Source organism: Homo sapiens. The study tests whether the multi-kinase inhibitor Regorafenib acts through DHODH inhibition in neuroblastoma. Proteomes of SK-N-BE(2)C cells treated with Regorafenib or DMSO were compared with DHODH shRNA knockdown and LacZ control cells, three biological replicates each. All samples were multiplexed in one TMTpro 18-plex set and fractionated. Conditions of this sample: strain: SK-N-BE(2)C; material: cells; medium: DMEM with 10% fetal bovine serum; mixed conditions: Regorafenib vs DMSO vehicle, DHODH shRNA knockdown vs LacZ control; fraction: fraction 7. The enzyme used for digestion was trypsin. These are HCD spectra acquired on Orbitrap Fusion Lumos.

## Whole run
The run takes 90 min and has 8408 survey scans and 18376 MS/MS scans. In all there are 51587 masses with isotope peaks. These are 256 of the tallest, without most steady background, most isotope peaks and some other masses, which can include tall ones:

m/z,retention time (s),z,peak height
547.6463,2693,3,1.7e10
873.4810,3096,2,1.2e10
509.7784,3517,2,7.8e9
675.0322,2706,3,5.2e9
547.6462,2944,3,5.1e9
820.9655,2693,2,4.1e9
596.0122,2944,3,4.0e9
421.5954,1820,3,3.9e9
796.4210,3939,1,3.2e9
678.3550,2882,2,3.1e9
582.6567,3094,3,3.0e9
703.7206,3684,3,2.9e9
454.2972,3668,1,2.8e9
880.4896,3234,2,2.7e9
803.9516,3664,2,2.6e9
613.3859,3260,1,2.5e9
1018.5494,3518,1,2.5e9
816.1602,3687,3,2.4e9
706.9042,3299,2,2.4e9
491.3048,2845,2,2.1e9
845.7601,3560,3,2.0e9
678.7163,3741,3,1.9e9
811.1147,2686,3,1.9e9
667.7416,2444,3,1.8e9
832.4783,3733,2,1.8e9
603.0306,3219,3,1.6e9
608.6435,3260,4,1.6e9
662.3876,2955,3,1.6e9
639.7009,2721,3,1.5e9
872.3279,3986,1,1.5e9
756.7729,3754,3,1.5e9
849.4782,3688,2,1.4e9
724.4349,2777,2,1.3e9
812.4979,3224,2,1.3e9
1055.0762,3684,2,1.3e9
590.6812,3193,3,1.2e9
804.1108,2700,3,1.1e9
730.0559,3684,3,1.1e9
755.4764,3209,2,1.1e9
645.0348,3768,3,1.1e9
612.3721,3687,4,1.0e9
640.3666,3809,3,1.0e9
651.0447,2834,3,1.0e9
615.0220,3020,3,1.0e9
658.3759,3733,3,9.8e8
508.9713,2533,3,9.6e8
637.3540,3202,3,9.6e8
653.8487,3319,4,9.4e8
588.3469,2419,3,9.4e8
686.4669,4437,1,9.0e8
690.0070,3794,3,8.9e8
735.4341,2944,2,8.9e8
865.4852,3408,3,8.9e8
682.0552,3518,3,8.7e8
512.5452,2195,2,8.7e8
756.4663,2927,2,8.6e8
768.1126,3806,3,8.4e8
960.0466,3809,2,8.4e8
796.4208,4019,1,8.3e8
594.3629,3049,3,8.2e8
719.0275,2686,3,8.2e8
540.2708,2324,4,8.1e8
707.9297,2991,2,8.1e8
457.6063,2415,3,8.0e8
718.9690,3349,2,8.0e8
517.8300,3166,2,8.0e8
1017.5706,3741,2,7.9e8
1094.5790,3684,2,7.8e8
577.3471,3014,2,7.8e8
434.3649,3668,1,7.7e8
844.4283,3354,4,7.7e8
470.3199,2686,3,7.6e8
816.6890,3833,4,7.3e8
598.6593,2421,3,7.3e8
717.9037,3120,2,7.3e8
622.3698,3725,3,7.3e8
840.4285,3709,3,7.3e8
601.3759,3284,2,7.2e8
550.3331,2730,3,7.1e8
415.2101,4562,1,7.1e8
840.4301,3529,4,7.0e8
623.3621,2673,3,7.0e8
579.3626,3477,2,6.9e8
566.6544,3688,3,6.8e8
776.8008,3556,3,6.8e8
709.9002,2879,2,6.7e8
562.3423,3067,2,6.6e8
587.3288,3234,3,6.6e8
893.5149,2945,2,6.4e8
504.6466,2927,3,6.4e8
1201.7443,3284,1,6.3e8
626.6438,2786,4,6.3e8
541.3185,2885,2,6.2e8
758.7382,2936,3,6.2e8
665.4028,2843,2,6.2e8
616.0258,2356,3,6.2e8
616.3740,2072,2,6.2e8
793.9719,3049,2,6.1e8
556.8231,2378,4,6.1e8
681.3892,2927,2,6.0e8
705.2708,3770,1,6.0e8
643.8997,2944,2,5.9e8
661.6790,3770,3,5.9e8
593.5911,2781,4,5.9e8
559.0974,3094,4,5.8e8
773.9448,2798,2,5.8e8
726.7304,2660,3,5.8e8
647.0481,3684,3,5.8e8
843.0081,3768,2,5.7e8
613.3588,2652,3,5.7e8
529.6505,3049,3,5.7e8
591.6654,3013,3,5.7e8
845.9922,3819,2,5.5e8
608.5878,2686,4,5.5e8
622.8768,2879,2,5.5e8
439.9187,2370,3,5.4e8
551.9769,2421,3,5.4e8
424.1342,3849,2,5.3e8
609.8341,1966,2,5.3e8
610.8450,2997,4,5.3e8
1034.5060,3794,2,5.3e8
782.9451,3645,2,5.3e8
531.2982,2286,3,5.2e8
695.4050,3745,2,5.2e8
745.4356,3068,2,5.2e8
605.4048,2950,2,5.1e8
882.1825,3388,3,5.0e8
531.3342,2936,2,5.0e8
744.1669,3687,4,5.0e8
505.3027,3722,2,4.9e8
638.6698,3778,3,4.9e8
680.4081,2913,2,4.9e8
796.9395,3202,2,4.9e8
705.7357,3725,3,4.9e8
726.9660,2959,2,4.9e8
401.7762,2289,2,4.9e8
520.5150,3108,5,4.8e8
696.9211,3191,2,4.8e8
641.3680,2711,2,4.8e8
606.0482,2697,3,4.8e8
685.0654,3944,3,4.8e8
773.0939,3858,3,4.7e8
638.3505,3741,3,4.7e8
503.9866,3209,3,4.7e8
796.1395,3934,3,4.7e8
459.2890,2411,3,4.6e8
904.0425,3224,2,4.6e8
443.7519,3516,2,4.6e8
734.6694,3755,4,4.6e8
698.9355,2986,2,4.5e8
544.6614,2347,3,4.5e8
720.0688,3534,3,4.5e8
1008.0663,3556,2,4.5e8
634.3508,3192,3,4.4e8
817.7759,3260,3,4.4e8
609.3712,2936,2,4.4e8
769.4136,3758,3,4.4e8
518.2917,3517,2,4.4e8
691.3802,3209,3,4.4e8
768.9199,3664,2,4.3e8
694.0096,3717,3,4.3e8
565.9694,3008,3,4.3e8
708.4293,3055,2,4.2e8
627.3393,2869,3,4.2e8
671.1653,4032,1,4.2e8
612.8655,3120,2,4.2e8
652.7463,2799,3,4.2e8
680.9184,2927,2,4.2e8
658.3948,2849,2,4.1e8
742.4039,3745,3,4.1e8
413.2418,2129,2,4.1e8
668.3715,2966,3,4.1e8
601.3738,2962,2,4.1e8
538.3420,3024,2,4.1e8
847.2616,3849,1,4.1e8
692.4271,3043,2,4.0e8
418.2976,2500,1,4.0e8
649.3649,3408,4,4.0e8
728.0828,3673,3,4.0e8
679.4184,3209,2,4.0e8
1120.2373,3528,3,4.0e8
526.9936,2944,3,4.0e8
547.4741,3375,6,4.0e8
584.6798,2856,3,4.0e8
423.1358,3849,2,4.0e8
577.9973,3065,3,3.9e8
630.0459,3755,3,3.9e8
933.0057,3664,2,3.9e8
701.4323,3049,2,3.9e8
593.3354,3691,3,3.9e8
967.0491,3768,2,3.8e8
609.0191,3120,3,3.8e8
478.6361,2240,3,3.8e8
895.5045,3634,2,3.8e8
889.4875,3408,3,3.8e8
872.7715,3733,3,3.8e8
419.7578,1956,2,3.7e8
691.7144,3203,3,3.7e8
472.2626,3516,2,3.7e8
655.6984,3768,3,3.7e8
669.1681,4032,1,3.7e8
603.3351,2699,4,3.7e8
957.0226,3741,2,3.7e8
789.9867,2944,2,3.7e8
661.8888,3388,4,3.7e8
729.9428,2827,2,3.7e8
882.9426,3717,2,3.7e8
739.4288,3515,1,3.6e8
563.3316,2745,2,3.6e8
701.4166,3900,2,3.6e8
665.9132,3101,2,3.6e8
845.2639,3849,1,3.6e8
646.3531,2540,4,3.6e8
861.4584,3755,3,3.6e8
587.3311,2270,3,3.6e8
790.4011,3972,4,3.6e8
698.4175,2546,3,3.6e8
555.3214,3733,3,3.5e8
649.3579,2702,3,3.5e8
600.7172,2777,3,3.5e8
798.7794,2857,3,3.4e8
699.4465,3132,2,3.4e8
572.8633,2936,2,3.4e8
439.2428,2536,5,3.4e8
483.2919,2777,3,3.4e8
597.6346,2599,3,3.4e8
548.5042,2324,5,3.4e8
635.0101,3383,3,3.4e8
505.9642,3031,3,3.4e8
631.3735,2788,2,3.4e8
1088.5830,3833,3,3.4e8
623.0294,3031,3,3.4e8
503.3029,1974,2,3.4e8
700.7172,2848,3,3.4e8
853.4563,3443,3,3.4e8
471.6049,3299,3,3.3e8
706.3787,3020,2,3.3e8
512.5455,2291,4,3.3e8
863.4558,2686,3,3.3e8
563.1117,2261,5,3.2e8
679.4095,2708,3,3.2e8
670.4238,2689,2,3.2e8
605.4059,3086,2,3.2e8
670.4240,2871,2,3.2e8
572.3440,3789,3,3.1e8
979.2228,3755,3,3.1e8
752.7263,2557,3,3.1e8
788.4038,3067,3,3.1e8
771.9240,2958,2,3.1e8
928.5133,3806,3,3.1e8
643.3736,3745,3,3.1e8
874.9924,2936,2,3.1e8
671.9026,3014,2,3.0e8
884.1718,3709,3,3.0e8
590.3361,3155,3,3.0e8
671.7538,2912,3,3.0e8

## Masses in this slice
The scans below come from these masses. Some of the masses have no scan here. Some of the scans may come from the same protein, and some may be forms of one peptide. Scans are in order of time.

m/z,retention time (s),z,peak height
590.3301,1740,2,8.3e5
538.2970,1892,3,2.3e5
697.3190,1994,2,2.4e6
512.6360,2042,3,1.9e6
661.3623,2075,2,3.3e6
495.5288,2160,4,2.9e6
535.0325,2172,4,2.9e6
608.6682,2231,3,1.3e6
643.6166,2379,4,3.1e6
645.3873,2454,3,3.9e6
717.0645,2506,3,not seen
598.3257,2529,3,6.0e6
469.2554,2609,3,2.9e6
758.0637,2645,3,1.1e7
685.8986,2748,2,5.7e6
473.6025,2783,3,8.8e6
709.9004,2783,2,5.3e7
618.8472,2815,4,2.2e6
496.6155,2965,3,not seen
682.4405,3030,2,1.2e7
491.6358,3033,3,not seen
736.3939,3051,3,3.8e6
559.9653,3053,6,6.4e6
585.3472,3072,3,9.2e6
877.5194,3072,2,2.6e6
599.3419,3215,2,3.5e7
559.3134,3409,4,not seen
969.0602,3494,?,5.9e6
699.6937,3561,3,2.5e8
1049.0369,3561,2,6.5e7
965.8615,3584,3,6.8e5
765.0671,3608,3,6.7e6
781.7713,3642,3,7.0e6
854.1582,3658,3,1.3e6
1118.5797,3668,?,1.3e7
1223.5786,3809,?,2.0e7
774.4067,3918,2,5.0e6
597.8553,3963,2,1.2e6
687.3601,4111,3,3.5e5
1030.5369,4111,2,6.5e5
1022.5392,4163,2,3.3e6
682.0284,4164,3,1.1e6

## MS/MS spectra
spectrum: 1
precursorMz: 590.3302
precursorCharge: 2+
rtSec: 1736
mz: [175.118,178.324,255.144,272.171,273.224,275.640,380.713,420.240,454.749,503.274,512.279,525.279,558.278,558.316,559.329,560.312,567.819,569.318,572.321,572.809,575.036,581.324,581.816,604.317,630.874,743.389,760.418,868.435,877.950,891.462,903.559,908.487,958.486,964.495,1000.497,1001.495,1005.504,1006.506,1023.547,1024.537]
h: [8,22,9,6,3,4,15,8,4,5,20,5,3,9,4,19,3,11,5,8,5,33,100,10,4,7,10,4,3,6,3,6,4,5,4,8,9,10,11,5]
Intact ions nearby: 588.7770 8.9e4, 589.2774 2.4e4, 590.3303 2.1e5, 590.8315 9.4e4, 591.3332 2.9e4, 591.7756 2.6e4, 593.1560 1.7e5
Fragment matches:
175.118  y1 +R
272.171  y2 +P
604.317  y6
760.418  y7 +R
380.713  y7 2+
420.240  b1 +[+304.2071]-D
908.487  b6
454.749  b6 2+
503.274  b7 2+ +P
255.144  y2-NH3
743.389  y7-NH3
891.462  b6-NH3
581.324  prec-H2O 2+
581.816  prec-NH3 2+
Peptide call: [+304.2071]-DRGFGAPR
Estimated probability: 85%
From: Probable ATP-dependent RNA helicase DDX5 (DDX5, P17844)

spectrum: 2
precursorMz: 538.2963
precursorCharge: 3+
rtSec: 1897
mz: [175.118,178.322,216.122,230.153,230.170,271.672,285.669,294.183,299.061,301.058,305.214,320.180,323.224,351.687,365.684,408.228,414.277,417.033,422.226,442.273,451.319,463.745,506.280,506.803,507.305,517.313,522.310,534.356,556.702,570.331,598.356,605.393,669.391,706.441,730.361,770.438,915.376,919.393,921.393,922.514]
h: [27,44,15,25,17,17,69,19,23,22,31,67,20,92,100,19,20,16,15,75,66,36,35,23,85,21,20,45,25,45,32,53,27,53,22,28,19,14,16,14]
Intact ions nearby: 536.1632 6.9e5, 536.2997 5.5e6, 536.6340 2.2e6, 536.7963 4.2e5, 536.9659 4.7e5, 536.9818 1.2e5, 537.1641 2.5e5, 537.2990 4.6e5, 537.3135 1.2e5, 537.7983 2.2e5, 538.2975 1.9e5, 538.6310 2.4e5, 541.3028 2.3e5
Fragment matches:
451.319  y1 +K[+304.2071]
598.356  y2 +M[+15.9949]
669.391  y3 +A
770.438  y4 +T
442.273  b1 +[+304.2071]-H
570.331  b2 +Q
285.669  b2 2+
730.361  b3 +C[+57.0215]
365.684  b3 2+
422.226  b4 2+ +I
534.356  y2-CH4SO
605.393  y3-CH4SO
706.441  y4-CH4SO
463.745  b5-H2O 2+
414.277  a1
305.214  whole tag
Peptide call: [+304.2071]-HQC[+57.0215]ITAM[+15.9949]K[+304.2071]
Estimated probability: 99%
From: Nuclear pore complex protein Nup98-Nup96 (NUP98, P52948)

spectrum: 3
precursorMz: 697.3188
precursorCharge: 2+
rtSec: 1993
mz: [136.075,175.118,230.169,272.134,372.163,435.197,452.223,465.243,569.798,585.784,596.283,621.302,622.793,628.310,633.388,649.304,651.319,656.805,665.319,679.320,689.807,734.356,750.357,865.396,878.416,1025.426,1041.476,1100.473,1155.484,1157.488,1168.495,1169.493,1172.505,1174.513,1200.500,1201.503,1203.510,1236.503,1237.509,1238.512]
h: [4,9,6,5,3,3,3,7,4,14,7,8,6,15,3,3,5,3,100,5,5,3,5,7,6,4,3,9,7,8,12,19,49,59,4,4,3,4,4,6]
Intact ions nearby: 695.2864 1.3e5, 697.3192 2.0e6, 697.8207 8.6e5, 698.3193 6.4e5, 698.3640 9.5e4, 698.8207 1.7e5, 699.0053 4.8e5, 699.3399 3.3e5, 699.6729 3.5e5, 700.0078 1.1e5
Fragment matches:
175.118  y1 +R
452.223  y3 +YN
651.319  y5 +AQ
465.243  b1 +[+304.2071]-C[+57.0215]
596.283  b2 +M
272.134  y2-NH3
435.197  y3-NH3
734.356  y6-CH4SO
865.396  y7-CH4SO
679.320  b3-CH4SO
750.357  b4-CH4SO
878.416  b5-CH4SO
1041.476  b6-CH4SO
1201.503  b7-H2O
665.319  prec-CH4SO 2+
136.075  Y immonium
Peptide call: [+304.2071]-C[+57.0215]MM[+15.9949]AQYNR
Estimated probability: 90%
From: Stress-induced-phosphoprotein 1 (STIP1, P31948)

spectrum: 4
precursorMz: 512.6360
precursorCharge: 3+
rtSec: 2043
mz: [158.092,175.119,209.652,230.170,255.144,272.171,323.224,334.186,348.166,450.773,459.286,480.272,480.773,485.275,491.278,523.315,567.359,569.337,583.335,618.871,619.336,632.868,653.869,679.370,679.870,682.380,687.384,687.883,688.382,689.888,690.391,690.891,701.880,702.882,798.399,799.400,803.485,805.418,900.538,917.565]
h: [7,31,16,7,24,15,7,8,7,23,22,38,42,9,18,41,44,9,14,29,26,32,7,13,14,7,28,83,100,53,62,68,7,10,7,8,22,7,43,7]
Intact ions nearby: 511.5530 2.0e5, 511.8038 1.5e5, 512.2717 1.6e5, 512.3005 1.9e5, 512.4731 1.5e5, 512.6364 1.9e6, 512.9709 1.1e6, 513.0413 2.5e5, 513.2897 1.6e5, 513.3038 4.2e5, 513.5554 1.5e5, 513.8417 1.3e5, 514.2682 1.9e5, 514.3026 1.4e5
Fragment matches:
175.119  y1 +R
272.171  y2 +P
567.359  y5 +PVV
917.565  y8 +PPR
459.286  y8 2+
523.315  y9 2+ +Q
491.278  b2 +[+304.2071]-GE
619.336  b3 +Q
485.275  b6 2+ +PPR
583.335  b8 2+ +PV
632.868  b9 2+ +V
158.092  y1-NH3
255.144  y2-NH3
803.485  y7-NH3
900.538  y8-NH3
450.773  y8-NH3 2+
Peptide call: [+304.2071]-GEQPPRPVVPR
Estimated probability: 99%
From: Zinc finger protein 48 (ZNF48, Q96MX3)

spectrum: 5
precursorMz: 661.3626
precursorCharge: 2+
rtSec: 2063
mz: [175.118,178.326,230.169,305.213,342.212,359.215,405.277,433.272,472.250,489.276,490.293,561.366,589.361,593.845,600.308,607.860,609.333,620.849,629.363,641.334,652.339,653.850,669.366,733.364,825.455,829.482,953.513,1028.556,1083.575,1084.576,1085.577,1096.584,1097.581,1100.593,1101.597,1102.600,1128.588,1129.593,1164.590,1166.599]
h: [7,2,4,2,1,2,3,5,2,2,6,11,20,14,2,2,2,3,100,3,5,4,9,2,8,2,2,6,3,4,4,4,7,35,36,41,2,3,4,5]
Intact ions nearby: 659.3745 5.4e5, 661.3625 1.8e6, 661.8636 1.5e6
Fragment matches:
175.118  y1 +R
489.276  y4 +NSL
733.364  y6 +PM[+15.9949]
433.272  b1 +[+304.2071]-Q
490.293  b2 +G
589.361  b3 +V
472.250  y4-NH3
669.366  y6-CH4SO
825.455  y8-CH4SO
1129.593  b8-H2O
405.277  a1
561.366  a3
629.363  prec-CH4SO 2+
305.213  whole tag
Peptide call: [+304.2071]-QGVPM[+15.9949]NSLR
Estimated probability: 99%
From: Small ubiquitin-related modifier 1 (SUMO1, P63165)

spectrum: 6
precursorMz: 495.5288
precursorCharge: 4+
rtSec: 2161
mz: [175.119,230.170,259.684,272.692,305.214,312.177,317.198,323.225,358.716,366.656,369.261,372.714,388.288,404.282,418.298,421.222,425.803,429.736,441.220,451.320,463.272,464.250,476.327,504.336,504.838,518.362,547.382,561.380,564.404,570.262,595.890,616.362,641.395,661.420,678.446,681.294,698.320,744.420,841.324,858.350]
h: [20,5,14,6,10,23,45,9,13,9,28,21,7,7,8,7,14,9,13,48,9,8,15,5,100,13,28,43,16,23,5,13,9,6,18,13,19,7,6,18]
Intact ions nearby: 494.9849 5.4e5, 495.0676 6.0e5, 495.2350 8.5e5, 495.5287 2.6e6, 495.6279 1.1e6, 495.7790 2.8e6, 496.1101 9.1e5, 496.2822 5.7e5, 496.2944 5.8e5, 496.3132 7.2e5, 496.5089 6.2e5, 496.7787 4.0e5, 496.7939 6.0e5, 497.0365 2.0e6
Fragment matches:
175.119  y1 +R
312.177  y2 +H
441.220  y3 +E
570.262  y4 +E
698.320  y5 +Q
858.350  y6 +C[+57.0215]
369.261  b1 2+ +[+304.2071]-K[+304.2071]
425.803  b2 2+ +I
476.327  b3 2+ +T
504.838  b4 2+ +G
561.380  b5 2+ +L
641.395  b6 2+ +C[+57.0215]
681.294  y5-NH3
841.324  y6-NH3
305.214  whole tag
Peptide call: [+304.2071]-K[+304.2071]ITGLC[+57.0215]QEEHR
Estimated probability: 99%
From: Large ribosomal subunit protein mL66 (MRPS18A, Q9NVS2)

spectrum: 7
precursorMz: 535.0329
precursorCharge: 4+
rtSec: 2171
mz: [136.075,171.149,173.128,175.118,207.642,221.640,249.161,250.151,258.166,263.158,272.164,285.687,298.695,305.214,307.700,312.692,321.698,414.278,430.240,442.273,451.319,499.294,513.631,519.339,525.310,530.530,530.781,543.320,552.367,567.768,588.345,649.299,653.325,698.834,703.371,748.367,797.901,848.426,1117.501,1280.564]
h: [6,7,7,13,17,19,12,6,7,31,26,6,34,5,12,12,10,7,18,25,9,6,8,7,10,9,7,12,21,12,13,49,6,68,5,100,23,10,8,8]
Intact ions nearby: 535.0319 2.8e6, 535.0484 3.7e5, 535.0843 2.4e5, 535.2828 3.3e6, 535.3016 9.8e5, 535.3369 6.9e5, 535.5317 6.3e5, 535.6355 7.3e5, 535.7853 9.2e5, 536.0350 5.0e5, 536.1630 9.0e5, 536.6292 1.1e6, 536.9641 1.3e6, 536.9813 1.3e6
Fragment matches:
175.118  y1 +R
588.345  y5
703.371  y6 +D
430.240  y7 2+ +R
567.768  y9 2+ +C[+57.0215]D
649.299  y10 2+ +Y
698.834  y11 2+ +V
748.367  y12 2+ +V
797.901  y13 2+ +V
848.426  y14 2+ +T
442.273  b1 +[+304.2071]-H
221.640  b1 2+
543.320  b2 +T
272.164  b2 2+
321.698  b3 2+ +V
1117.501  y9-NH3
1280.564  y10-NH3
525.310  b2-H2O
263.158  b2-H2O 2+
312.692  b3-H2O 2+
414.278  a1
530.530  prec-H2O 4+
530.781  prec-NH3 4+
136.075  Y immonium
305.214  whole tag
Peptide call: [+304.2071]-HTVVVYC[+57.0215]DRDTQLAR
Estimated probability: 99%
From: Dephospho-CoA kinase domain-containing protein (DCAKD, Q8WVC6)

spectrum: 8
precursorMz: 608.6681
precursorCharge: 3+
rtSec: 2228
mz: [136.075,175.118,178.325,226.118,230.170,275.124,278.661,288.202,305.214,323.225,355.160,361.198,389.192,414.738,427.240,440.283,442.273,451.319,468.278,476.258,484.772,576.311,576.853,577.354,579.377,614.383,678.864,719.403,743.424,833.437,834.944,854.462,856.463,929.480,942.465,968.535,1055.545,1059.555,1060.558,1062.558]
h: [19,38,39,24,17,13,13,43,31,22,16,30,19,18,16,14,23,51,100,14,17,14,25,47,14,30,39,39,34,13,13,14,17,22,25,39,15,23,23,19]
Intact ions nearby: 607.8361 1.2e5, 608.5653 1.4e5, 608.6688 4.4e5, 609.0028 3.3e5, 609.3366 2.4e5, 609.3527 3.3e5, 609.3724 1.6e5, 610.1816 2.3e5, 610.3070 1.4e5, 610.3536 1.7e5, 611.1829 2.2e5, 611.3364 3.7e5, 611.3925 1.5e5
Fragment matches:
451.319  y1 +K[+304.2071]
614.383  y2 +Y
743.424  y3 +E
968.535  y5 +PQ
484.772  y5 2+
678.864  y9 2+
468.278  b1 +[+304.2071]-Y
719.403  b4 +PPG
856.463  b5 +H
854.462  y4-NH3
427.240  y4-H2O 2+
476.258  y5-NH3 2+
440.283  a1
226.118  int. PQ
355.160  int. PQE
389.192  int. PPGH
136.075  Y immonium
305.214  whole tag
Peptide call: [+304.2071]-YPPGHPQEYK[+304.2071]
Estimated probability: 99%
From: Anoctamin-6 (ANO6, Q4KMQ2)

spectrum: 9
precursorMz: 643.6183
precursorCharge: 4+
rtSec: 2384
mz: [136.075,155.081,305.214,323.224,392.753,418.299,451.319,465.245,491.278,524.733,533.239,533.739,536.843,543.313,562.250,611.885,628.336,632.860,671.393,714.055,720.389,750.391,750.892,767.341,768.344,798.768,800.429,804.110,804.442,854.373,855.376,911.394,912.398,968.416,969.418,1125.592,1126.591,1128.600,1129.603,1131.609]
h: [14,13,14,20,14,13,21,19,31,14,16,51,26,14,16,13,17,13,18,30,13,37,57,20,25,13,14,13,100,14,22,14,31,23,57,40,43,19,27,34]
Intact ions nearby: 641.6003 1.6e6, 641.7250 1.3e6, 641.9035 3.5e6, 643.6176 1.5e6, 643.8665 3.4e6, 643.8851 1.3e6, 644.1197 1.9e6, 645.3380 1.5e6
Fragment matches:
451.319  y1 +K[+304.2071]
536.843  y7 2+
671.393  y10 2+ +PGD
418.299  b1 +[+304.2071]-I
750.391  b11 2+
392.753  y4-NH3 2+
305.214  whole tag
750.892  b11 2+ M+1
Peptide call: [+304.2071]-IGQQVDREPGDVATPPRK[+304.2071]
Estimated probability: 60%
From: Origin recognition complex subunit 6 (ORC6, Q9Y5N6), if the peptide is right

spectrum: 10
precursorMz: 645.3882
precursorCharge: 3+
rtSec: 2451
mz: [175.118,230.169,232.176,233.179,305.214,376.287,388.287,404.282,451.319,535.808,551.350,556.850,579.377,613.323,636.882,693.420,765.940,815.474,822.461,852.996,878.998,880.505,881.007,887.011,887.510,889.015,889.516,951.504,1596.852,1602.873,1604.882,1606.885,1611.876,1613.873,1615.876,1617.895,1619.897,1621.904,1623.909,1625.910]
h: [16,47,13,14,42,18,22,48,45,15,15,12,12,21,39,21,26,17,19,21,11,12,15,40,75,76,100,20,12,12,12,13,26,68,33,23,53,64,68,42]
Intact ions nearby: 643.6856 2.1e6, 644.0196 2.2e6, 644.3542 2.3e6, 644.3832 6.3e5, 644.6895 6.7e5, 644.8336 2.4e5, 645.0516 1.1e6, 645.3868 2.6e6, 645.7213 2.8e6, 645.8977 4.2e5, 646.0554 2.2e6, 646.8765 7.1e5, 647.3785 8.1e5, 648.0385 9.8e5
Fragment matches:
451.319  y1 +K[+304.2071]
579.377  y2 +Q
693.420  y3 +N
822.461  y4 +E
951.504  y5 +E
765.940  y7 2+ +FK[+304.2071]
404.282  b1 +[+304.2071]-V
551.350  b2 +F
556.850  b4 2+ +K[+304.2071]E
376.287  a1
305.214  whole tag
Peptide call: [+304.2071]-VFK[+304.2071]EENQK[+304.2071]
Estimated probability: 99%
From: Bcl-2-associated transcription factor 1 (BCLAF1, Q9NYF8)

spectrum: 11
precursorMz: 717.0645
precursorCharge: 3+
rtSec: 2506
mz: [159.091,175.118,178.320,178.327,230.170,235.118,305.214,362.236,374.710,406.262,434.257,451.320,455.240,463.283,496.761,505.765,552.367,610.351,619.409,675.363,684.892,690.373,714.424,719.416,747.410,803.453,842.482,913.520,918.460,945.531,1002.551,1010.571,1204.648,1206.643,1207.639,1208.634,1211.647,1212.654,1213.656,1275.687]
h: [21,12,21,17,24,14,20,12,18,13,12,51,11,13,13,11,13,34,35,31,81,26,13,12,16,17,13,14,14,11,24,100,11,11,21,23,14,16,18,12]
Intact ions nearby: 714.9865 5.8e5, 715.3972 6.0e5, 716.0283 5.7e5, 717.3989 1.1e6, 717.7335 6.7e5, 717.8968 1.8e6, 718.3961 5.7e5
Fragment matches:
175.118  y1 +R
714.424  y7
842.482  y8 +Q
913.520  y9 +A
1010.571  y10 +P
1204.648  y12 +GH
1275.687  y13 +A
434.257  b1 +[+304.2071]-E
690.373  b4 +ANA
803.453  b5 +L
945.531  b7 +AA
1002.551  b8 +G
406.262  a1
305.214  whole tag
Peptide call: [+304.2071]-EANALAAGHPAQAVAINAR
Estimated probability: 99%
From: Spectrin beta chain, non-erythrocytic 2 (SPTBN2, O15020)

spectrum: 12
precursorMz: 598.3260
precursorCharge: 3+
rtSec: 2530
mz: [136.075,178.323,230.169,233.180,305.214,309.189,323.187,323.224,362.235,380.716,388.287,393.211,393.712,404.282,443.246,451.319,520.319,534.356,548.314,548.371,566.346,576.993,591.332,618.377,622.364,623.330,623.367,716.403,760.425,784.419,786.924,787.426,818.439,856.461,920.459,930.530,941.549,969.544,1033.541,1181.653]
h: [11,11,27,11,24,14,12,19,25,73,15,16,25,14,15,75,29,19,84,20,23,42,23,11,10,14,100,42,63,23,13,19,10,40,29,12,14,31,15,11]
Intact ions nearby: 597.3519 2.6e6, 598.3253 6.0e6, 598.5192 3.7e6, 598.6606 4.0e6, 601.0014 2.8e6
Fragment matches:
451.319  y1 +K[+304.2071]
566.346  y2 +D
623.367  y3 +G
760.425  y4 +H
380.716  y4 2+
930.530  y6 +GI
623.330  y9 2+ +PAM[+15.9949]
362.235  b1 +[+304.2071]-G
548.314  b2 +W
716.403  b4 +PA
920.459  b6 +M[+15.9949]G
1033.541  b7 +I
1181.653  y9-CH4SO
591.332  y9-CH4SO 2+
856.461  b6-CH4SO
969.544  b7-CH4SO
520.319  a2
576.993  prec-CH4SO 3+
305.214  whole tag
Peptide call: [+304.2071]-GWPAM[+15.9949]GIHGDK[+304.2071]
Estimated probability: 99%
From: Probable ATP-dependent RNA helicase DDX5 (DDX5, P17844)

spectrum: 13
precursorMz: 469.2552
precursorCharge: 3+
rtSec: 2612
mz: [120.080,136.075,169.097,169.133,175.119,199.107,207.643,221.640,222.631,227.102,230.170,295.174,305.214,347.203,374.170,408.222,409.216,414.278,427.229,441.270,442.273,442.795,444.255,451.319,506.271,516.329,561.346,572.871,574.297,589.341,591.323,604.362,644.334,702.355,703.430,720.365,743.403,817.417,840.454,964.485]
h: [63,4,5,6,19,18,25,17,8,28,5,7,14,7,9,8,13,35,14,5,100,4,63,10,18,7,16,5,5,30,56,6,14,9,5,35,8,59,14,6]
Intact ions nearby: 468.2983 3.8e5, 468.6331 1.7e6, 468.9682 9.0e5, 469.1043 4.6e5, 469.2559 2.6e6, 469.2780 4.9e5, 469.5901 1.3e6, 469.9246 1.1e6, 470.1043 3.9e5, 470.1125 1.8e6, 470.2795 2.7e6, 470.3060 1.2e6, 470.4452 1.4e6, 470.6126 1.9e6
Fragment matches:
175.119  y1 +R
347.203  y3 +AT
444.255  y4 +P
222.631  y4 2+
591.323  y5 +F
720.365  y6 +E
817.417  y7 +P
409.216  y7 2+
964.485  y8 +F
442.273  b1 +[+304.2071]-H
221.640  b1 2+
589.341  b2 +F
295.174  b2 2+
408.222  b4 2+ +PE
427.229  y4-NH3
574.297  y5-NH3
702.355  y6-H2O
414.278  a1
561.346  a2
169.097  int. PA
199.107  int. PE-CO
227.102  int. PE
374.170  int. FPE
120.080  F immonium
305.214  whole tag
Peptide call: [+304.2071]-HFPEFPATR
Estimated probability: 99%
From: Coiled-coil domain-containing protein 50 (CCDC50, Q8IVM0)

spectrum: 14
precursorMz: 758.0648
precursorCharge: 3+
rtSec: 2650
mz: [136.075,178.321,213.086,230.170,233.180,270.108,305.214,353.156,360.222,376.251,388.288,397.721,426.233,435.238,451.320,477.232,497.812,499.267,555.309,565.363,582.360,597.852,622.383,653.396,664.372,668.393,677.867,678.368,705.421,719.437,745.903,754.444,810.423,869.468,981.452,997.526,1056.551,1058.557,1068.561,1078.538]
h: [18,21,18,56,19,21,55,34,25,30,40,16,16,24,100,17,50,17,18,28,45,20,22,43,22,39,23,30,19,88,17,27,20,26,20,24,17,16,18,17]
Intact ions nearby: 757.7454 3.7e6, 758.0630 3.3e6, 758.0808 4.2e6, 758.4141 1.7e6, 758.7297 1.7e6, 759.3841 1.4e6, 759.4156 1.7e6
Fragment matches:
451.320  y1 +K[+304.2071]
565.363  y2 +N
622.383  y3 +G
719.437  y4 +P
360.222  y4 2+
555.309  b2 +[+304.2071]-SY
668.393  b3 +L
869.468  b6 +SGG
997.526  b8 +AG
1068.561  b9 +A
1058.557  y9-H2O
270.108  int. DPG
136.075  Y immonium
305.214  whole tag
Peptide call: [+304.2071]-SYLSGGAGAAGGGGADPGNK[+304.2071]
Estimated probability: 90%
From: Transcriptional repressor protein YY1 (YY1, P25490)

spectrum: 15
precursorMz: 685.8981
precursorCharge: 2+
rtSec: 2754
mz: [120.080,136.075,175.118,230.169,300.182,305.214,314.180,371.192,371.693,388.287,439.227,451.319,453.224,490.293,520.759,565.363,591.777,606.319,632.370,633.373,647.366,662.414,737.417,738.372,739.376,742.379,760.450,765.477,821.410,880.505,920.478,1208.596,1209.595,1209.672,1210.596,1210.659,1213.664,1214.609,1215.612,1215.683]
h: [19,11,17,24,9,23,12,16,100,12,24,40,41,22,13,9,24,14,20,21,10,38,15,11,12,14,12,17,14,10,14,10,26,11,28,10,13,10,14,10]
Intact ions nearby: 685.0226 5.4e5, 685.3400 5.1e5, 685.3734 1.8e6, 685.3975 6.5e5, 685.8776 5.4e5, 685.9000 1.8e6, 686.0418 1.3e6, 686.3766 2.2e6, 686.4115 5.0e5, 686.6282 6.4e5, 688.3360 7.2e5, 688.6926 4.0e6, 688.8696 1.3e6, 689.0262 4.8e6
Fragment matches:
451.319  y1 +K[+304.2071]
765.477  y5
880.505  y6 +D
606.319  b2 +[+304.2071]-WD
821.410  b5 +GSA
920.478  b6 +V
305.214  whole tag
Peptide call: [+304.2071]-WDGSAVK[+304.2071]
Estimated probability: 90%
From: Signal peptidase complex subunit 2 (SPCS2, Q15005)

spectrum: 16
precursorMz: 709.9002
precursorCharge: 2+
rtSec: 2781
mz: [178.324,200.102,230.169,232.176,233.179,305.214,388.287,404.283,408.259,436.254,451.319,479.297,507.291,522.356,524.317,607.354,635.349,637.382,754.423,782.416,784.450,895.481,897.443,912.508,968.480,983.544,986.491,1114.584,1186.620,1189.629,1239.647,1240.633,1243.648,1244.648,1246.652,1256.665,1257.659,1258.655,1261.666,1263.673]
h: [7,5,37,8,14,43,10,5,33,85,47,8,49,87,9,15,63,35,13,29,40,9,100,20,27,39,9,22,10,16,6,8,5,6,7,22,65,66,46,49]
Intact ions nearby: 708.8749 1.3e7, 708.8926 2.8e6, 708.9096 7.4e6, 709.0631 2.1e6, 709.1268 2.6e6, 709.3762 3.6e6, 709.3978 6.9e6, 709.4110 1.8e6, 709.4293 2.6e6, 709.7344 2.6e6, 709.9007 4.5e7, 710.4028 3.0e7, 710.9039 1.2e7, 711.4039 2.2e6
Fragment matches:
451.319  y1 +K[+304.2071]
522.356  y2 +A
637.382  y3 +D
784.450  y4 +F
912.508  y5 +Q
983.544  y6 +A
436.254  b1 +[+304.2071]-M
507.291  b2 +A
635.349  b3 +Q
782.416  b4 +F
897.443  b5 +D
968.480  b6 +A
895.481  y5-NH3
408.259  a1
479.297  a2
607.354  a3
754.423  a4
200.102  int. AQ
305.214  whole tag
Peptide call: [+304.2071]-MAQFDAK[+304.2071]
Estimated probability: 99%
From: Elongation factor 1-gamma (EEF1G, P26641)

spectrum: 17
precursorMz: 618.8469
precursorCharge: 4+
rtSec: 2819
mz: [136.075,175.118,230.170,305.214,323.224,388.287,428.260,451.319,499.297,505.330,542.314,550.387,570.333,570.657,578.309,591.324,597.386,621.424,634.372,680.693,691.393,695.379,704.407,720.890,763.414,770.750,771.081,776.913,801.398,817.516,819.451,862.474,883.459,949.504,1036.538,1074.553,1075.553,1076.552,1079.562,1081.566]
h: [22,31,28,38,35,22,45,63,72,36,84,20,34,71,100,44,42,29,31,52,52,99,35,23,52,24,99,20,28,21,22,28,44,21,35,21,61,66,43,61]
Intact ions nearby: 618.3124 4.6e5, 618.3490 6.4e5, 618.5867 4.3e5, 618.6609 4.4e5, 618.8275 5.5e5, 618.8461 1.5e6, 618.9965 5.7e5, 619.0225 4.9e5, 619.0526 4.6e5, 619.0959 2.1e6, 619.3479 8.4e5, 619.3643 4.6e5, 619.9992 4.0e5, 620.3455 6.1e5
Fragment matches:
451.319  y1 +K[+304.2071]
542.314  y6 2+
720.890  y9 2+ +LED
570.657  y11 3+ +LR
505.330  b2 +[+304.2071]-SL
634.372  b3 +E
763.414  b4 +E
695.379  b9 2+
776.913  b10 2+ +Y
136.075  Y immonium
305.214  whole tag
Peptide call: [+304.2071]-SLEELRLEDYQANRK[+304.2071]
Estimated probability: 99%
From: Nuclear pore complex protein Nup98-Nup96 (NUP98, P52948)

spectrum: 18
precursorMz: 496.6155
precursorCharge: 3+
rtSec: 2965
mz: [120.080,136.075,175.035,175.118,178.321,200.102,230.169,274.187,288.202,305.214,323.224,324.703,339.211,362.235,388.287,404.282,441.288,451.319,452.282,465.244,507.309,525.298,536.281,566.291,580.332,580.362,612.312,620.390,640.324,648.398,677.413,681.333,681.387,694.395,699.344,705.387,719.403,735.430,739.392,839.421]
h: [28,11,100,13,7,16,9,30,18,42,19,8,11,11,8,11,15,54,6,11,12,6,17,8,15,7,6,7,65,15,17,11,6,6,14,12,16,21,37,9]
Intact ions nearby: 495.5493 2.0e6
Fragment matches: -
Peptide call: unassigned

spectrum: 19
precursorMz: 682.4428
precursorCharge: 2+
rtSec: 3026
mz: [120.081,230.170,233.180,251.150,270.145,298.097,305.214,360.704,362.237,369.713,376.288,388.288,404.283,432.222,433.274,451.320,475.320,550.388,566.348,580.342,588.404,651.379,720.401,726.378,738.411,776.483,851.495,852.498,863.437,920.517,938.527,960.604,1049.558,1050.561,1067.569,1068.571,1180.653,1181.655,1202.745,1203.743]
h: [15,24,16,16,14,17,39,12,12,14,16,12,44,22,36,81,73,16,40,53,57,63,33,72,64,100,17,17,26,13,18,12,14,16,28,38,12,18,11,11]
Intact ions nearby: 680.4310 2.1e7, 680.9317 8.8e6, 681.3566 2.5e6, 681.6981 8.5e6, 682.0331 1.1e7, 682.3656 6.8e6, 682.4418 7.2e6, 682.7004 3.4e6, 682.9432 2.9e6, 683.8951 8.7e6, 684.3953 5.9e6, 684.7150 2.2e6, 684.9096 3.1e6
Fragment matches:
451.320  y1 +K[+304.2071]
550.388  y2 +V
776.483  y4 +PE
960.604  y6 +AI
404.283  b1 +[+304.2071]-V
475.320  b2 +A
588.404  b3 +I
376.288  a1
305.214  whole tag
Peptide call: [+304.2071]-VAIPEVK[+304.2071]
Estimated probability: 98%
From: Serine/threonine-protein kinase WNK1 (WNK1, Q9H4A3)
Likely interfering peptide: [+304.2071]-GAFASLSELHC[+57.0215]DK[+304.2071], charge 3, m/z 681.70; its peaks: b2 433.274, y2 566.348, b3 580.342, b4 651.379, y3 726.378, b5 738.411, b6 851.495, y4 863.437, b7 938.527, b8 1067.569, b9 1180.653

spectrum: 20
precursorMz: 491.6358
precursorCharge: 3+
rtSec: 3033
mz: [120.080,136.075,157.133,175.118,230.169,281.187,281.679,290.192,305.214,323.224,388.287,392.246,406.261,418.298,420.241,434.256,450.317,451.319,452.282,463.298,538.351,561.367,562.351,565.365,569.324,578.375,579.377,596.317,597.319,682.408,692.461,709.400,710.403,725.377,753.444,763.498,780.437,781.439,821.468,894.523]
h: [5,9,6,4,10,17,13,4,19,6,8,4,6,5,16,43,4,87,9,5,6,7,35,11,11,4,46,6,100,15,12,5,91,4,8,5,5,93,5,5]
Fragment matches:
451.319  y1 +K[+304.2071]
579.377  y2 +Q
290.192  y2 2+
692.461  y3 +L
763.498  y4 +A
434.256  b1 +[+304.2071]-E
597.319  b2 +Y
710.403  b3 +L
781.439  b4 +A
894.523  b5 +L
561.367  y2-H2O
562.351  y2-NH3
281.679  y2-NH3 2+
406.261  a1
569.324  a2
682.408  a3
753.444  a4
136.075  Y immonium
305.214  whole tag
Peptide call: [+304.2071]-EYLALQK[+304.2071]
Estimated probability: 98%
From: La-related protein 7 (LARP7, Q4G0J3)

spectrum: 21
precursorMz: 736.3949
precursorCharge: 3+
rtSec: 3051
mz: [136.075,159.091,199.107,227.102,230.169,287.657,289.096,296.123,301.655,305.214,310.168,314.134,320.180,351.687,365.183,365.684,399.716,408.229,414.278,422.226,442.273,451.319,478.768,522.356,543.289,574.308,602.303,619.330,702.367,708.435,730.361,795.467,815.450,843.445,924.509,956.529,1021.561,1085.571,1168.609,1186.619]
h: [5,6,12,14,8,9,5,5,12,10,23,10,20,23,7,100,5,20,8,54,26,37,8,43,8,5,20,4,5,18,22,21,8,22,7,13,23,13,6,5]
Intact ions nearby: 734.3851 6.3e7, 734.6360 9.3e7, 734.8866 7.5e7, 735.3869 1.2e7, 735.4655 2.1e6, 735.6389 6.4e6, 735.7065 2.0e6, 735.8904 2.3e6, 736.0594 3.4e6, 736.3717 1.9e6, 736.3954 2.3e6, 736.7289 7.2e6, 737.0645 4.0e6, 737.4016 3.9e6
Fragment matches:
451.319  y1 +K[+304.2071]
522.356  y2 +A
708.435  y3 +W
795.467  y4 +S
924.509  y5 +E
1021.561  y6 +P
442.273  b1 +[+304.2071]-H
602.303  b2 +C[+57.0215]
301.655  b2 2+
730.361  b3 +Q
365.684  b3 2+
843.445  b4 +L
422.226  b4 2+
956.529  b5 +L
478.768  b5 2+
1085.571  b6 +E
543.289  b6 2+
1186.619  b7 +T
1168.609  b7-H2O
414.278  a1
574.308  a2
702.367  a3
815.450  a4
199.107  int. TP
227.102  int. PE
289.096  int. C[+57.0215]Q
296.123  int. PES-H2O
314.134  int. PES
159.091  W immonium
305.214  whole tag
Peptide call: [+304.2071]-HC[+57.0215]QLLETPESWAK[+304.2071]
Estimated probability: 99%
From: Nuclear pore complex protein Nup98-Nup96 (NUP98, P52948)

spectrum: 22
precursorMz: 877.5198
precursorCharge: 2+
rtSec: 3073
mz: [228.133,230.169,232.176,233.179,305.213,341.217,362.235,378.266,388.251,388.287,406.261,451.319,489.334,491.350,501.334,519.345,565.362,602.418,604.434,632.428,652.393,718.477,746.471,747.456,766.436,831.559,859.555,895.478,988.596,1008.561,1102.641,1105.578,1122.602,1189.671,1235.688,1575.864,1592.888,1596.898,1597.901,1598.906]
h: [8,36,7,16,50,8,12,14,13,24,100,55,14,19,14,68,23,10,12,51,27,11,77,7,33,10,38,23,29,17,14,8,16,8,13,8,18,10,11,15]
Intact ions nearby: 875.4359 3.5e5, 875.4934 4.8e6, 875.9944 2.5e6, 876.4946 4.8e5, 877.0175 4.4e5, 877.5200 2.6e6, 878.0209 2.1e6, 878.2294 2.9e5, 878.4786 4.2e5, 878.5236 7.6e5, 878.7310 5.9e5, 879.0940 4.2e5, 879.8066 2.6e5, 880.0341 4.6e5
Fragment matches:
451.319  y1 +K[+304.2071]
565.362  y2 +N
652.393  y3 +S
766.436  y4 +N
895.478  y5 +E
1008.561  y6 +L
1122.602  y7 +N
1235.688  y8 +L
406.261  b1 +[+304.2071]-T
519.345  b2 +I
632.428  b3 +L
746.471  b4 +N
859.555  b5 +L
988.596  b6 +E
1102.641  b7 +N
1189.671  b8 +S
1105.578  y7-NH3
501.334  b2-H2O
378.266  a1
491.350  a2
604.434  a3
718.477  a4
831.559  a5
228.133  int. LN
341.217  int. ILN
305.213  whole tag
Peptide call: [+304.2071]-TILNLENSNK[+304.2071]
Estimated probability: 99%
From: Cell division cycle and apoptosis regulator protein 1 (CCAR1, Q8IX12)

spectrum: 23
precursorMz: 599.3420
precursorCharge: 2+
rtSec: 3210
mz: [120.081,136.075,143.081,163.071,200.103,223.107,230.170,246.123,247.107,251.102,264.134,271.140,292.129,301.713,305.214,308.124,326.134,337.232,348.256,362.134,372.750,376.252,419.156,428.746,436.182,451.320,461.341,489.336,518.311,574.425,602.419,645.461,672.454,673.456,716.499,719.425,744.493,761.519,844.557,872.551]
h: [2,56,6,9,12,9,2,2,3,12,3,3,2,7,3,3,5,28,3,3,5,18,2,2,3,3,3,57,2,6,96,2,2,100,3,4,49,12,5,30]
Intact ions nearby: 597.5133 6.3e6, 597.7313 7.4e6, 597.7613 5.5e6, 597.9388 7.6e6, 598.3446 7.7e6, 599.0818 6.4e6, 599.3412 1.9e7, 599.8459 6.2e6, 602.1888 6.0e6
Fragment matches:
163.071  y2 +SG
326.134  y3 +Y
376.252  b1 +[+304.2071]-A
489.336  b2 +L
602.419  b3 +I
673.456  b4 +A
744.493  b5 +A
872.551  b6 +Q
308.124  y3-H2O
436.182  y4-H2O
348.256  a1
461.341  a2
574.425  a3
645.461  a4
716.499  a5
844.557  a6
143.081  int. AA
200.103  int. AQ
223.107  int. YS-CO
251.102  int. YS
264.134  int. QY-CO
271.140  int. AAQ
292.129  int. QY
136.075  Y immonium
305.214  whole tag
Peptide call: [+304.2071]-ALIAAQYSG
Estimated probability: 99%
From: Elongation factor 1-gamma (EEF1G, P26641)

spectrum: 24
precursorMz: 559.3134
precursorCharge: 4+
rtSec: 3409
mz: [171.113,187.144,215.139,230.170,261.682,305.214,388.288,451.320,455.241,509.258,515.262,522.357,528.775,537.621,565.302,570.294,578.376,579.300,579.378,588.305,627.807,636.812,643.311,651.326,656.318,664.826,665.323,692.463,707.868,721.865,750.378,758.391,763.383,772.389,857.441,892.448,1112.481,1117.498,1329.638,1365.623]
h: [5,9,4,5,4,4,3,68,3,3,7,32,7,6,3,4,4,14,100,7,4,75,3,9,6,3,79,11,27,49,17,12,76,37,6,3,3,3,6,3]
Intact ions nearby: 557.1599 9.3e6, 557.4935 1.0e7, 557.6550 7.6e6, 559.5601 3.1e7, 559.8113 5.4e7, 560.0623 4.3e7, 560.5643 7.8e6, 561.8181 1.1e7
Fragment matches:
451.320  y1 +K[+304.2071]
522.357  y2 +A
261.682  y2 2+
579.378  y3 +G
692.463  y4 +L
455.241  b5 2+
528.775  b6 2+ +F
579.300  b7 2+ +T
664.826  b9 2+ +NG
892.448  b5-NH3
570.294  b7-H2O 2+
627.807  b8-NH3 2+
656.318  b9-NH3 2+
763.383  b11-NH3 2+
171.113  int. GL
187.144  int. LT-CO
215.139  int. LT
305.214  whole tag
Peptide call: [+304.2071]-DREGFFTNGLTLGAK[+304.2071]
Estimated probability: 99%
From: Profilin-2 (PFN2, P35080)

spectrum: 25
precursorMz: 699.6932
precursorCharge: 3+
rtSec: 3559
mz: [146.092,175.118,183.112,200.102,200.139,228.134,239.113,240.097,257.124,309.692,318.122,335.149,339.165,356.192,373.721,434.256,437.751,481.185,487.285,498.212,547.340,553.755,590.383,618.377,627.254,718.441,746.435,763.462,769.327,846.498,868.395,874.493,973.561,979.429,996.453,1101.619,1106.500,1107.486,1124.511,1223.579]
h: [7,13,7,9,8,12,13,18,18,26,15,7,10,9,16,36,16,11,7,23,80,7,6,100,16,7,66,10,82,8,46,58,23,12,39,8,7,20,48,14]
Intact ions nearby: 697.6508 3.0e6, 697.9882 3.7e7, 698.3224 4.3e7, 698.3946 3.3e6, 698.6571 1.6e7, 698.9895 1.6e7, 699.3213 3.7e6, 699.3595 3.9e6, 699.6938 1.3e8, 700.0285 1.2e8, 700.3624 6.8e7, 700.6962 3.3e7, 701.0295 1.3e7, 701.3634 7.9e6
Fragment matches:
175.118  y1 +R
335.149  y2 +C[+57.0215]
498.212  y3 +Y
627.254  y4 +E
769.327  y6 +AA
868.395  y7 +V
996.453  y8 +Q
1124.511  y9 +Q
1223.579  y10 +V
434.256  b1 +[+304.2071]-E
547.340  b2 +L
618.377  b3 +A
746.435  b4 +Q
874.493  b5 +Q
973.561  b6 +V
1101.619  b7 +Q
318.122  y2-NH3
481.185  y3-NH3
979.429  y8-NH3
1106.500  y9-H2O
1107.486  y9-NH3
553.755  y9-H2O 2+
590.383  a3
718.441  a4
846.498  a5
200.102  int. AQ
200.139  int. QV-CO
228.134  int. QV
257.124  int. QQ
356.192  int. QQV
Peptide call: [+304.2071]-ELAQQVQQVAAEYC[+57.0215]R
Estimated probability: 99%
From: Probable ATP-dependent RNA helicase DDX5 (DDX5, P17844)

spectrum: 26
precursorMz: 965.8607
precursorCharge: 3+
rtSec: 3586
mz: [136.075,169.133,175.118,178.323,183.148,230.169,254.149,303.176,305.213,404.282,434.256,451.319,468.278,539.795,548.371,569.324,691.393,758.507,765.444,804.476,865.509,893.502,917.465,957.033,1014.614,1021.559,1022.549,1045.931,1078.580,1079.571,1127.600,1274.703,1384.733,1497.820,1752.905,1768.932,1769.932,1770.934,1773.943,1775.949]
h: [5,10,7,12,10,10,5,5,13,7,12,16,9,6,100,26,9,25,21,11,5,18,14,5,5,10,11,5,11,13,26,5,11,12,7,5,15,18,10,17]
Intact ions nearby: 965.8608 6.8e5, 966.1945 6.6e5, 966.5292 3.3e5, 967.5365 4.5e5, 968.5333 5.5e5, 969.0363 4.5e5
Fragment matches: -
Peptide call: no reliable match

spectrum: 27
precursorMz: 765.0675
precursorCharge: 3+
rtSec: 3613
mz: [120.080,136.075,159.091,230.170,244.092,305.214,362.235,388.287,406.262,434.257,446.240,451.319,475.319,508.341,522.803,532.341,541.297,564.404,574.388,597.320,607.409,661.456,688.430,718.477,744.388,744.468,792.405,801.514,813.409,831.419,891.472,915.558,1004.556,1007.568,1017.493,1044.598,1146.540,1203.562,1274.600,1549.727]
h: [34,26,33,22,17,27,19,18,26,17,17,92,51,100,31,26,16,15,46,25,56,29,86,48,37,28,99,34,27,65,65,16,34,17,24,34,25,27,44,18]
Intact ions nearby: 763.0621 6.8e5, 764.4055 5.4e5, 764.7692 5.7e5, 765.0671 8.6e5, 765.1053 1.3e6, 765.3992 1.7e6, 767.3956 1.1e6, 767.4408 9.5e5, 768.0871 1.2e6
Fragment matches:
451.319  y1 +K[+304.2071]
508.341  y2 +G
607.409  y3 +V
744.468  y4 +H
434.257  b1 +[+304.2071]-E
597.320  b2 +Y
744.388  b3 +F
831.419  b4 +S
1017.493  b5 +W
1146.540  b6 +E
1203.562  b7 +G
1274.600  b8 +A
1549.727  b10 +FQ
813.409  b4-H2O
406.262  a1
120.080  F immonium
136.075  Y immonium
159.091  W immonium
305.214  whole tag
Peptide call: [+304.2071]-EYFSWEGAFQHVGK[+304.2071]
Estimated probability: 99%
From: Elongation factor 1-gamma (EEF1G, P26641)

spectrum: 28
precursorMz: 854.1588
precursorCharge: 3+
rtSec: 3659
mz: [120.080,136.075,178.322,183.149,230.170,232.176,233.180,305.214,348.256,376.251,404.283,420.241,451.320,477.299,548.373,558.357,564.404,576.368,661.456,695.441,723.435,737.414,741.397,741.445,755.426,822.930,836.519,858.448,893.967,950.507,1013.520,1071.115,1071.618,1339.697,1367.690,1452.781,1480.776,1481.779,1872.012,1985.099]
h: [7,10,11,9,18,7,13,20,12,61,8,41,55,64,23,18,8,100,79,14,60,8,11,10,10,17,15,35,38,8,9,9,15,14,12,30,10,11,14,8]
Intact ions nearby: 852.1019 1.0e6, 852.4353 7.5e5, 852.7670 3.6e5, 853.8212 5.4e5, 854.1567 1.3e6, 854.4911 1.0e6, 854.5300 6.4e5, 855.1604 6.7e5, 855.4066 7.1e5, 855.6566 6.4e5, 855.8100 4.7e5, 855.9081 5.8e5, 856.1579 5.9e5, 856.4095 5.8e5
Fragment matches:
451.320  y1 +K[+304.2071]
564.404  y2 +I
661.456  y3 +P
1071.115  y17 2+
420.241  b1 +[+304.2071]-D
1481.779  b11
741.397  b11 2+
822.930  b12 2+ +Y
858.448  b13 2+ +A
893.967  b14 2+ +A
950.507  b15 2+ +I
1013.520  b6-NH3
136.075  Y immonium
305.214  whole tag
1071.618  y17 2+ M+1
Peptide call: [+304.2071]-DPEDRIPSPLGYAAIPIK[+304.2071]
Estimated probability: 90%
From: Ribosomal RNA-processing protein 7 homolog A (RRP7A, Q9Y3A4)

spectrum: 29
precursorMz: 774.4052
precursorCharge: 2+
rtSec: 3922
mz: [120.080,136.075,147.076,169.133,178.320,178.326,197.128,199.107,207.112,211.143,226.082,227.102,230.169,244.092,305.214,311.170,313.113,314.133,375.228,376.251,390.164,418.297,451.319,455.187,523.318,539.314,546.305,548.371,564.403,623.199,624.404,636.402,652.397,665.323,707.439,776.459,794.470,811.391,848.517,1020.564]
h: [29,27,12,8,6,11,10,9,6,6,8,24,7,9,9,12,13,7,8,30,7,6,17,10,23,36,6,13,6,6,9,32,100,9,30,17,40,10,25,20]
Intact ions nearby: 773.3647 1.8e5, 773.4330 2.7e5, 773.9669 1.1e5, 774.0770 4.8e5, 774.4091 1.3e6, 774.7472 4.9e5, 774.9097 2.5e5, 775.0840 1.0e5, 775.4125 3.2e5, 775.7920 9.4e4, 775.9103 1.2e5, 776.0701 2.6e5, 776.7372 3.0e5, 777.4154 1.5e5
Fragment matches: -
Peptide call: none found

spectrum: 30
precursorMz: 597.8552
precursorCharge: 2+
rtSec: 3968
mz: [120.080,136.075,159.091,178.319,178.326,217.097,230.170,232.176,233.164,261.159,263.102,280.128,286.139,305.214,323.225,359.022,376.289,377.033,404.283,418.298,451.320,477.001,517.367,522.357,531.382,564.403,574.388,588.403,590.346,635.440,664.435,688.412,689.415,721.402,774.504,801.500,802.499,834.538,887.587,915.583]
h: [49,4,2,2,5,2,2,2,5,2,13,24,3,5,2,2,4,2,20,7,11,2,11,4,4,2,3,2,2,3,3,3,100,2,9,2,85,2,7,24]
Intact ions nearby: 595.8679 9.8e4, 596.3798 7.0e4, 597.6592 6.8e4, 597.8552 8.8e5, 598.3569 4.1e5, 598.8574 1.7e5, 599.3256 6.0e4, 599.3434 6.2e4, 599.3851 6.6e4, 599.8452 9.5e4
Fragment matches:
280.128  y2 +FN
404.283  b1 +[+304.2071]-V
517.367  b2 +L
574.388  b3 +G
689.415  b4 +D
802.499  b5 +L
915.583  b6 +I
263.102  y2-NH3
376.289  a1
774.504  a5
887.587  a6
233.164  int. IF-CO
261.159  int. IF
286.139  int. LGD
120.080  F immonium
305.214  whole tag
Peptide call: [+304.2071]-VLGDLIFN
Estimated probability: 99%
From: Dephospho-CoA kinase domain-containing protein (DCAKD, Q8WVC6)

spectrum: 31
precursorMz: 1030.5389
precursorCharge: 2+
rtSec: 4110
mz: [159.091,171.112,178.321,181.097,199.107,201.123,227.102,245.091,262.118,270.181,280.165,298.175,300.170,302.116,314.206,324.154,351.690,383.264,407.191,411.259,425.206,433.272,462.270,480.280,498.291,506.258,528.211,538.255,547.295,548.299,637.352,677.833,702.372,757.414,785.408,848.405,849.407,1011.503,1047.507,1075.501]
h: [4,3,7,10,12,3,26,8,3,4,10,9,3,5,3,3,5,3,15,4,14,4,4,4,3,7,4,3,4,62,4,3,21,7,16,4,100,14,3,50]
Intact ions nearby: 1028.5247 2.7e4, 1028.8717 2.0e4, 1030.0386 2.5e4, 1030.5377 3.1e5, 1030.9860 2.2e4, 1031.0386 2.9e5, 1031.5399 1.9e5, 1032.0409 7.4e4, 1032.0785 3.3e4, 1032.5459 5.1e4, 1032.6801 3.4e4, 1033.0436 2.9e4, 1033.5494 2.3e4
Fragment matches:
262.118  y2 +WG
433.272  b2 +[+304.2071]-GA
548.299  b3 +D
702.372  b5 +PG
849.407  b6 +M[+15.9949]
1075.501  b8 +PE
785.408  b6-CH4SO
1011.503  b8-CH4SO
1047.507  a8
171.112  int. PT-CO
181.097  int. PT-H2O
199.107  int. PT
201.123  int. TV
227.102  int. PE
280.165  int. PTV-H2O
298.175  int. PTV
300.170  int. LW
302.116  int. PGM[+15.9949]
314.206  int. TVL
324.154  int. PEP
411.259  int. PTVL
498.291  int. PTVLS
528.211  int. PGM[+15.9949]PE
637.352  int. PEPTVL
159.091  W immonium
Peptide call: [+304.2071]-GADPGM[+15.9949]PEPTVLSLLWG
Estimated probability: 90%
From: Mitochondrial import receptor subunit TOM7 homolog (TOMM7, Q9P0U1)

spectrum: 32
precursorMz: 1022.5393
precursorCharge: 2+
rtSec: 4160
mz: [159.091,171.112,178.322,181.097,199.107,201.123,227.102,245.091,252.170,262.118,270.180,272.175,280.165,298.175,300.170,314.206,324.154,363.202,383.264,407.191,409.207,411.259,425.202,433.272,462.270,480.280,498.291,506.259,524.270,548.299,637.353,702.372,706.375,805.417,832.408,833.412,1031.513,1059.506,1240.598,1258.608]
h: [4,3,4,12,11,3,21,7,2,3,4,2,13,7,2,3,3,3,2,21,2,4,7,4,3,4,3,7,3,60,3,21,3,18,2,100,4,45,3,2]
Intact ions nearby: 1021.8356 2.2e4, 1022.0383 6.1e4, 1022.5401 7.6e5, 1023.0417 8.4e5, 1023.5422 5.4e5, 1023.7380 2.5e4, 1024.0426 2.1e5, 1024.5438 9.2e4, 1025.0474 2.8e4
Against scan 31, the neutral mass is about 16.00 Da lighter. Shared peaks include that scan's b2, b3, b5 and y2. Shifted by that mass: scan 31's b6 to 833.412, b8 to 1059.506.
Fragment matches:
262.118  y2 +WG
433.272  b2 +[+304.2071]-GA
548.299  b3 +D
702.372  b5 +PG
833.412  b6 +M
1059.506  b8 +PE
805.417  a6
1031.513  a8
171.112  int. PT-CO
181.097  int. PT-H2O
199.107  int. PT
201.123  int. TV
227.102  int. PE
272.175  int. LW-CO
280.165  int. PTV-H2O
298.175  int. PTV
300.170  int. LW
314.206  int. TVL
324.154  int. PEP
411.259  int. PTVL
425.202  int. PEPT
498.291  int. PTVLS
524.270  int. PEPTV
637.353  int. PEPTVL
159.091  W immonium
Peptide call: [+304.2071]-GADPGMPEPTVLSLLWG
Estimated probability: 90%
From: Mitochondrial import receptor subunit TOM7 homolog (TOMM7, Q9P0U1)

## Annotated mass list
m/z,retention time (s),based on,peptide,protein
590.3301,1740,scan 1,[+304.2071]-DRGFGAPR,DDX5
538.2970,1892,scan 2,[+304.2071]-HQC[+57.0215]ITAM[+15.9949]K[+304.2071],NUP98
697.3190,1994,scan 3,[+304.2071]-C[+57.0215]MM[+15.9949]AQYNR,STIP1
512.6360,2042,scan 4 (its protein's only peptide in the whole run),[+304.2071]-GEQPPRPVVPR,ZNF48 (rests on one peptide)
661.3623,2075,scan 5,[+304.2071]-QGVPM[+15.9949]NSLR,SUMO1
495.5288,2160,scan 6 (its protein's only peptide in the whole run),[+304.2071]-K[+304.2071]ITGLC[+57.0215]QEEHR,MRPS18A (rests on one peptide)
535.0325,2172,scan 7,[+304.2071]-HTVVVYC[+57.0215]DRDTQLAR,DCAKD
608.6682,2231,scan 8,[+304.2071]-YPPGHPQEYK[+304.2071],ANO6
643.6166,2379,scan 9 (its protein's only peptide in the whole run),[+304.2071]-IGQQVDREPGDVATPPRK[+304.2071] (uncertain),"ORC6, if the peptide is right (rests on one peptide)"
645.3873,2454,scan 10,[+304.2071]-VFK[+304.2071]EENQK[+304.2071],BCLAF1
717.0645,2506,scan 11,[+304.2071]-EANALAAGHPAQAVAINAR,SPTBN2
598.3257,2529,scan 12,[+304.2071]-GWPAM[+15.9949]GIHGDK[+304.2071],DDX5
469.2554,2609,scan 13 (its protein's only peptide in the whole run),[+304.2071]-HFPEFPATR,CCDC50 (rests on one peptide)
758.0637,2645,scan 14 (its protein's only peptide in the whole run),[+304.2071]-SYLSGGAGAAGGGGADPGNK[+304.2071],YY1 (rests on one peptide)
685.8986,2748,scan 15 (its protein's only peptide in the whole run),[+304.2071]-WDGSAVK[+304.2071],SPCS2 (rests on one peptide)
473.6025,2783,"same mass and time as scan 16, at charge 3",[+304.2071]-MAQFDAK[+304.2071],EEF1G
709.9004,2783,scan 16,[+304.2071]-MAQFDAK[+304.2071],EEF1G
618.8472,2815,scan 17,[+304.2071]-SLEELRLEDYQANRK[+304.2071],NUP98
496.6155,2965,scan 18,unknown,-
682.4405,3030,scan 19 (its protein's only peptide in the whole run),[+304.2071]-VAIPEVK[+304.2071],WNK1 (rests on one peptide)
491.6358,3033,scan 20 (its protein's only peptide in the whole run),[+304.2071]-EYLALQK[+304.2071],LARP7 (rests on one peptide)
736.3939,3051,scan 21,[+304.2071]-HC[+57.0215]QLLETPESWAK[+304.2071],NUP98
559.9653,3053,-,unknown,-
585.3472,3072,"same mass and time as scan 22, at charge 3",[+304.2071]-TILNLENSNK[+304.2071],CCAR1
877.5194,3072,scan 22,[+304.2071]-TILNLENSNK[+304.2071],CCAR1
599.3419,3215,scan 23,[+304.2071]-ALIAAQYSG,EEF1G
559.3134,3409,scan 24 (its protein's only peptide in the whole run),[+304.2071]-DREGFFTNGLTLGAK[+304.2071],PFN2 (rests on one peptide)
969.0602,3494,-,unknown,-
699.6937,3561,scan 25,[+304.2071]-ELAQQVQQVAAEYC[+57.0215]R,DDX5
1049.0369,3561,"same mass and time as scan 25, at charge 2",[+304.2071]-ELAQQVQQVAAEYC[+57.0215]R,DDX5
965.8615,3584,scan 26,unknown,-
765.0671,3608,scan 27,[+304.2071]-EYFSWEGAFQHVGK[+304.2071],EEF1G
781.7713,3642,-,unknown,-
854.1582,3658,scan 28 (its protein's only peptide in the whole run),[+304.2071]-DPEDRIPSPLGYAAIPIK[+304.2071],RRP7A (rests on one peptide)
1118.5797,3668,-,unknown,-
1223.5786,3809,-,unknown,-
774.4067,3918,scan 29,unknown,-
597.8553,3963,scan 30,[+304.2071]-VLGDLIFN,DCAKD
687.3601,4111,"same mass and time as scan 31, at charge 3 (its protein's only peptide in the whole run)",[+304.2071]-GADPGM[+15.9949]PEPTVLSLLWG,TOMM7 (rests on one peptide)
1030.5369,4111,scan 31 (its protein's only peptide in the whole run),[+304.2071]-GADPGM[+15.9949]PEPTVLSLLWG,TOMM7 (rests on one peptide)
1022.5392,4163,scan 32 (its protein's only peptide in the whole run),[+304.2071]-GADPGMPEPTVLSLLWG,TOMM7 (rests on one peptide)
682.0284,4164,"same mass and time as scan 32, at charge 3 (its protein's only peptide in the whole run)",[+304.2071]-GADPGMPEPTVLSLLWG,TOMM7 (rests on one peptide)

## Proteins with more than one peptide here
- Scans 1, 12 and 25: 3 peptides of Probable ATP-dependent RNA helicase DDX5 (DDX5, P17844). These scans cover residues 13-20, 178-192 and 365-375 of its 614 residues.
- Scans 2, 17 and 21: 3 peptides of Nuclear pore complex protein Nup98-Nup96 (NUP98, P52948). These scans cover residues 186-193, 199-213 and 1589-1601 of its 1817 residues.
- Scans 7 and 30: 2 peptides of Dephospho-CoA kinase domain-containing protein (DCAKD, Q8WVC6). These scans cover residues 68-75 and 129-143 of its 231 residues.
- Scans 16, 23 and 27: 3 peptides of Elongation factor 1-gamma (EEF1G, P26641). These scans cover residues 18-26, 213-219 and 415-428 of its 437 residues.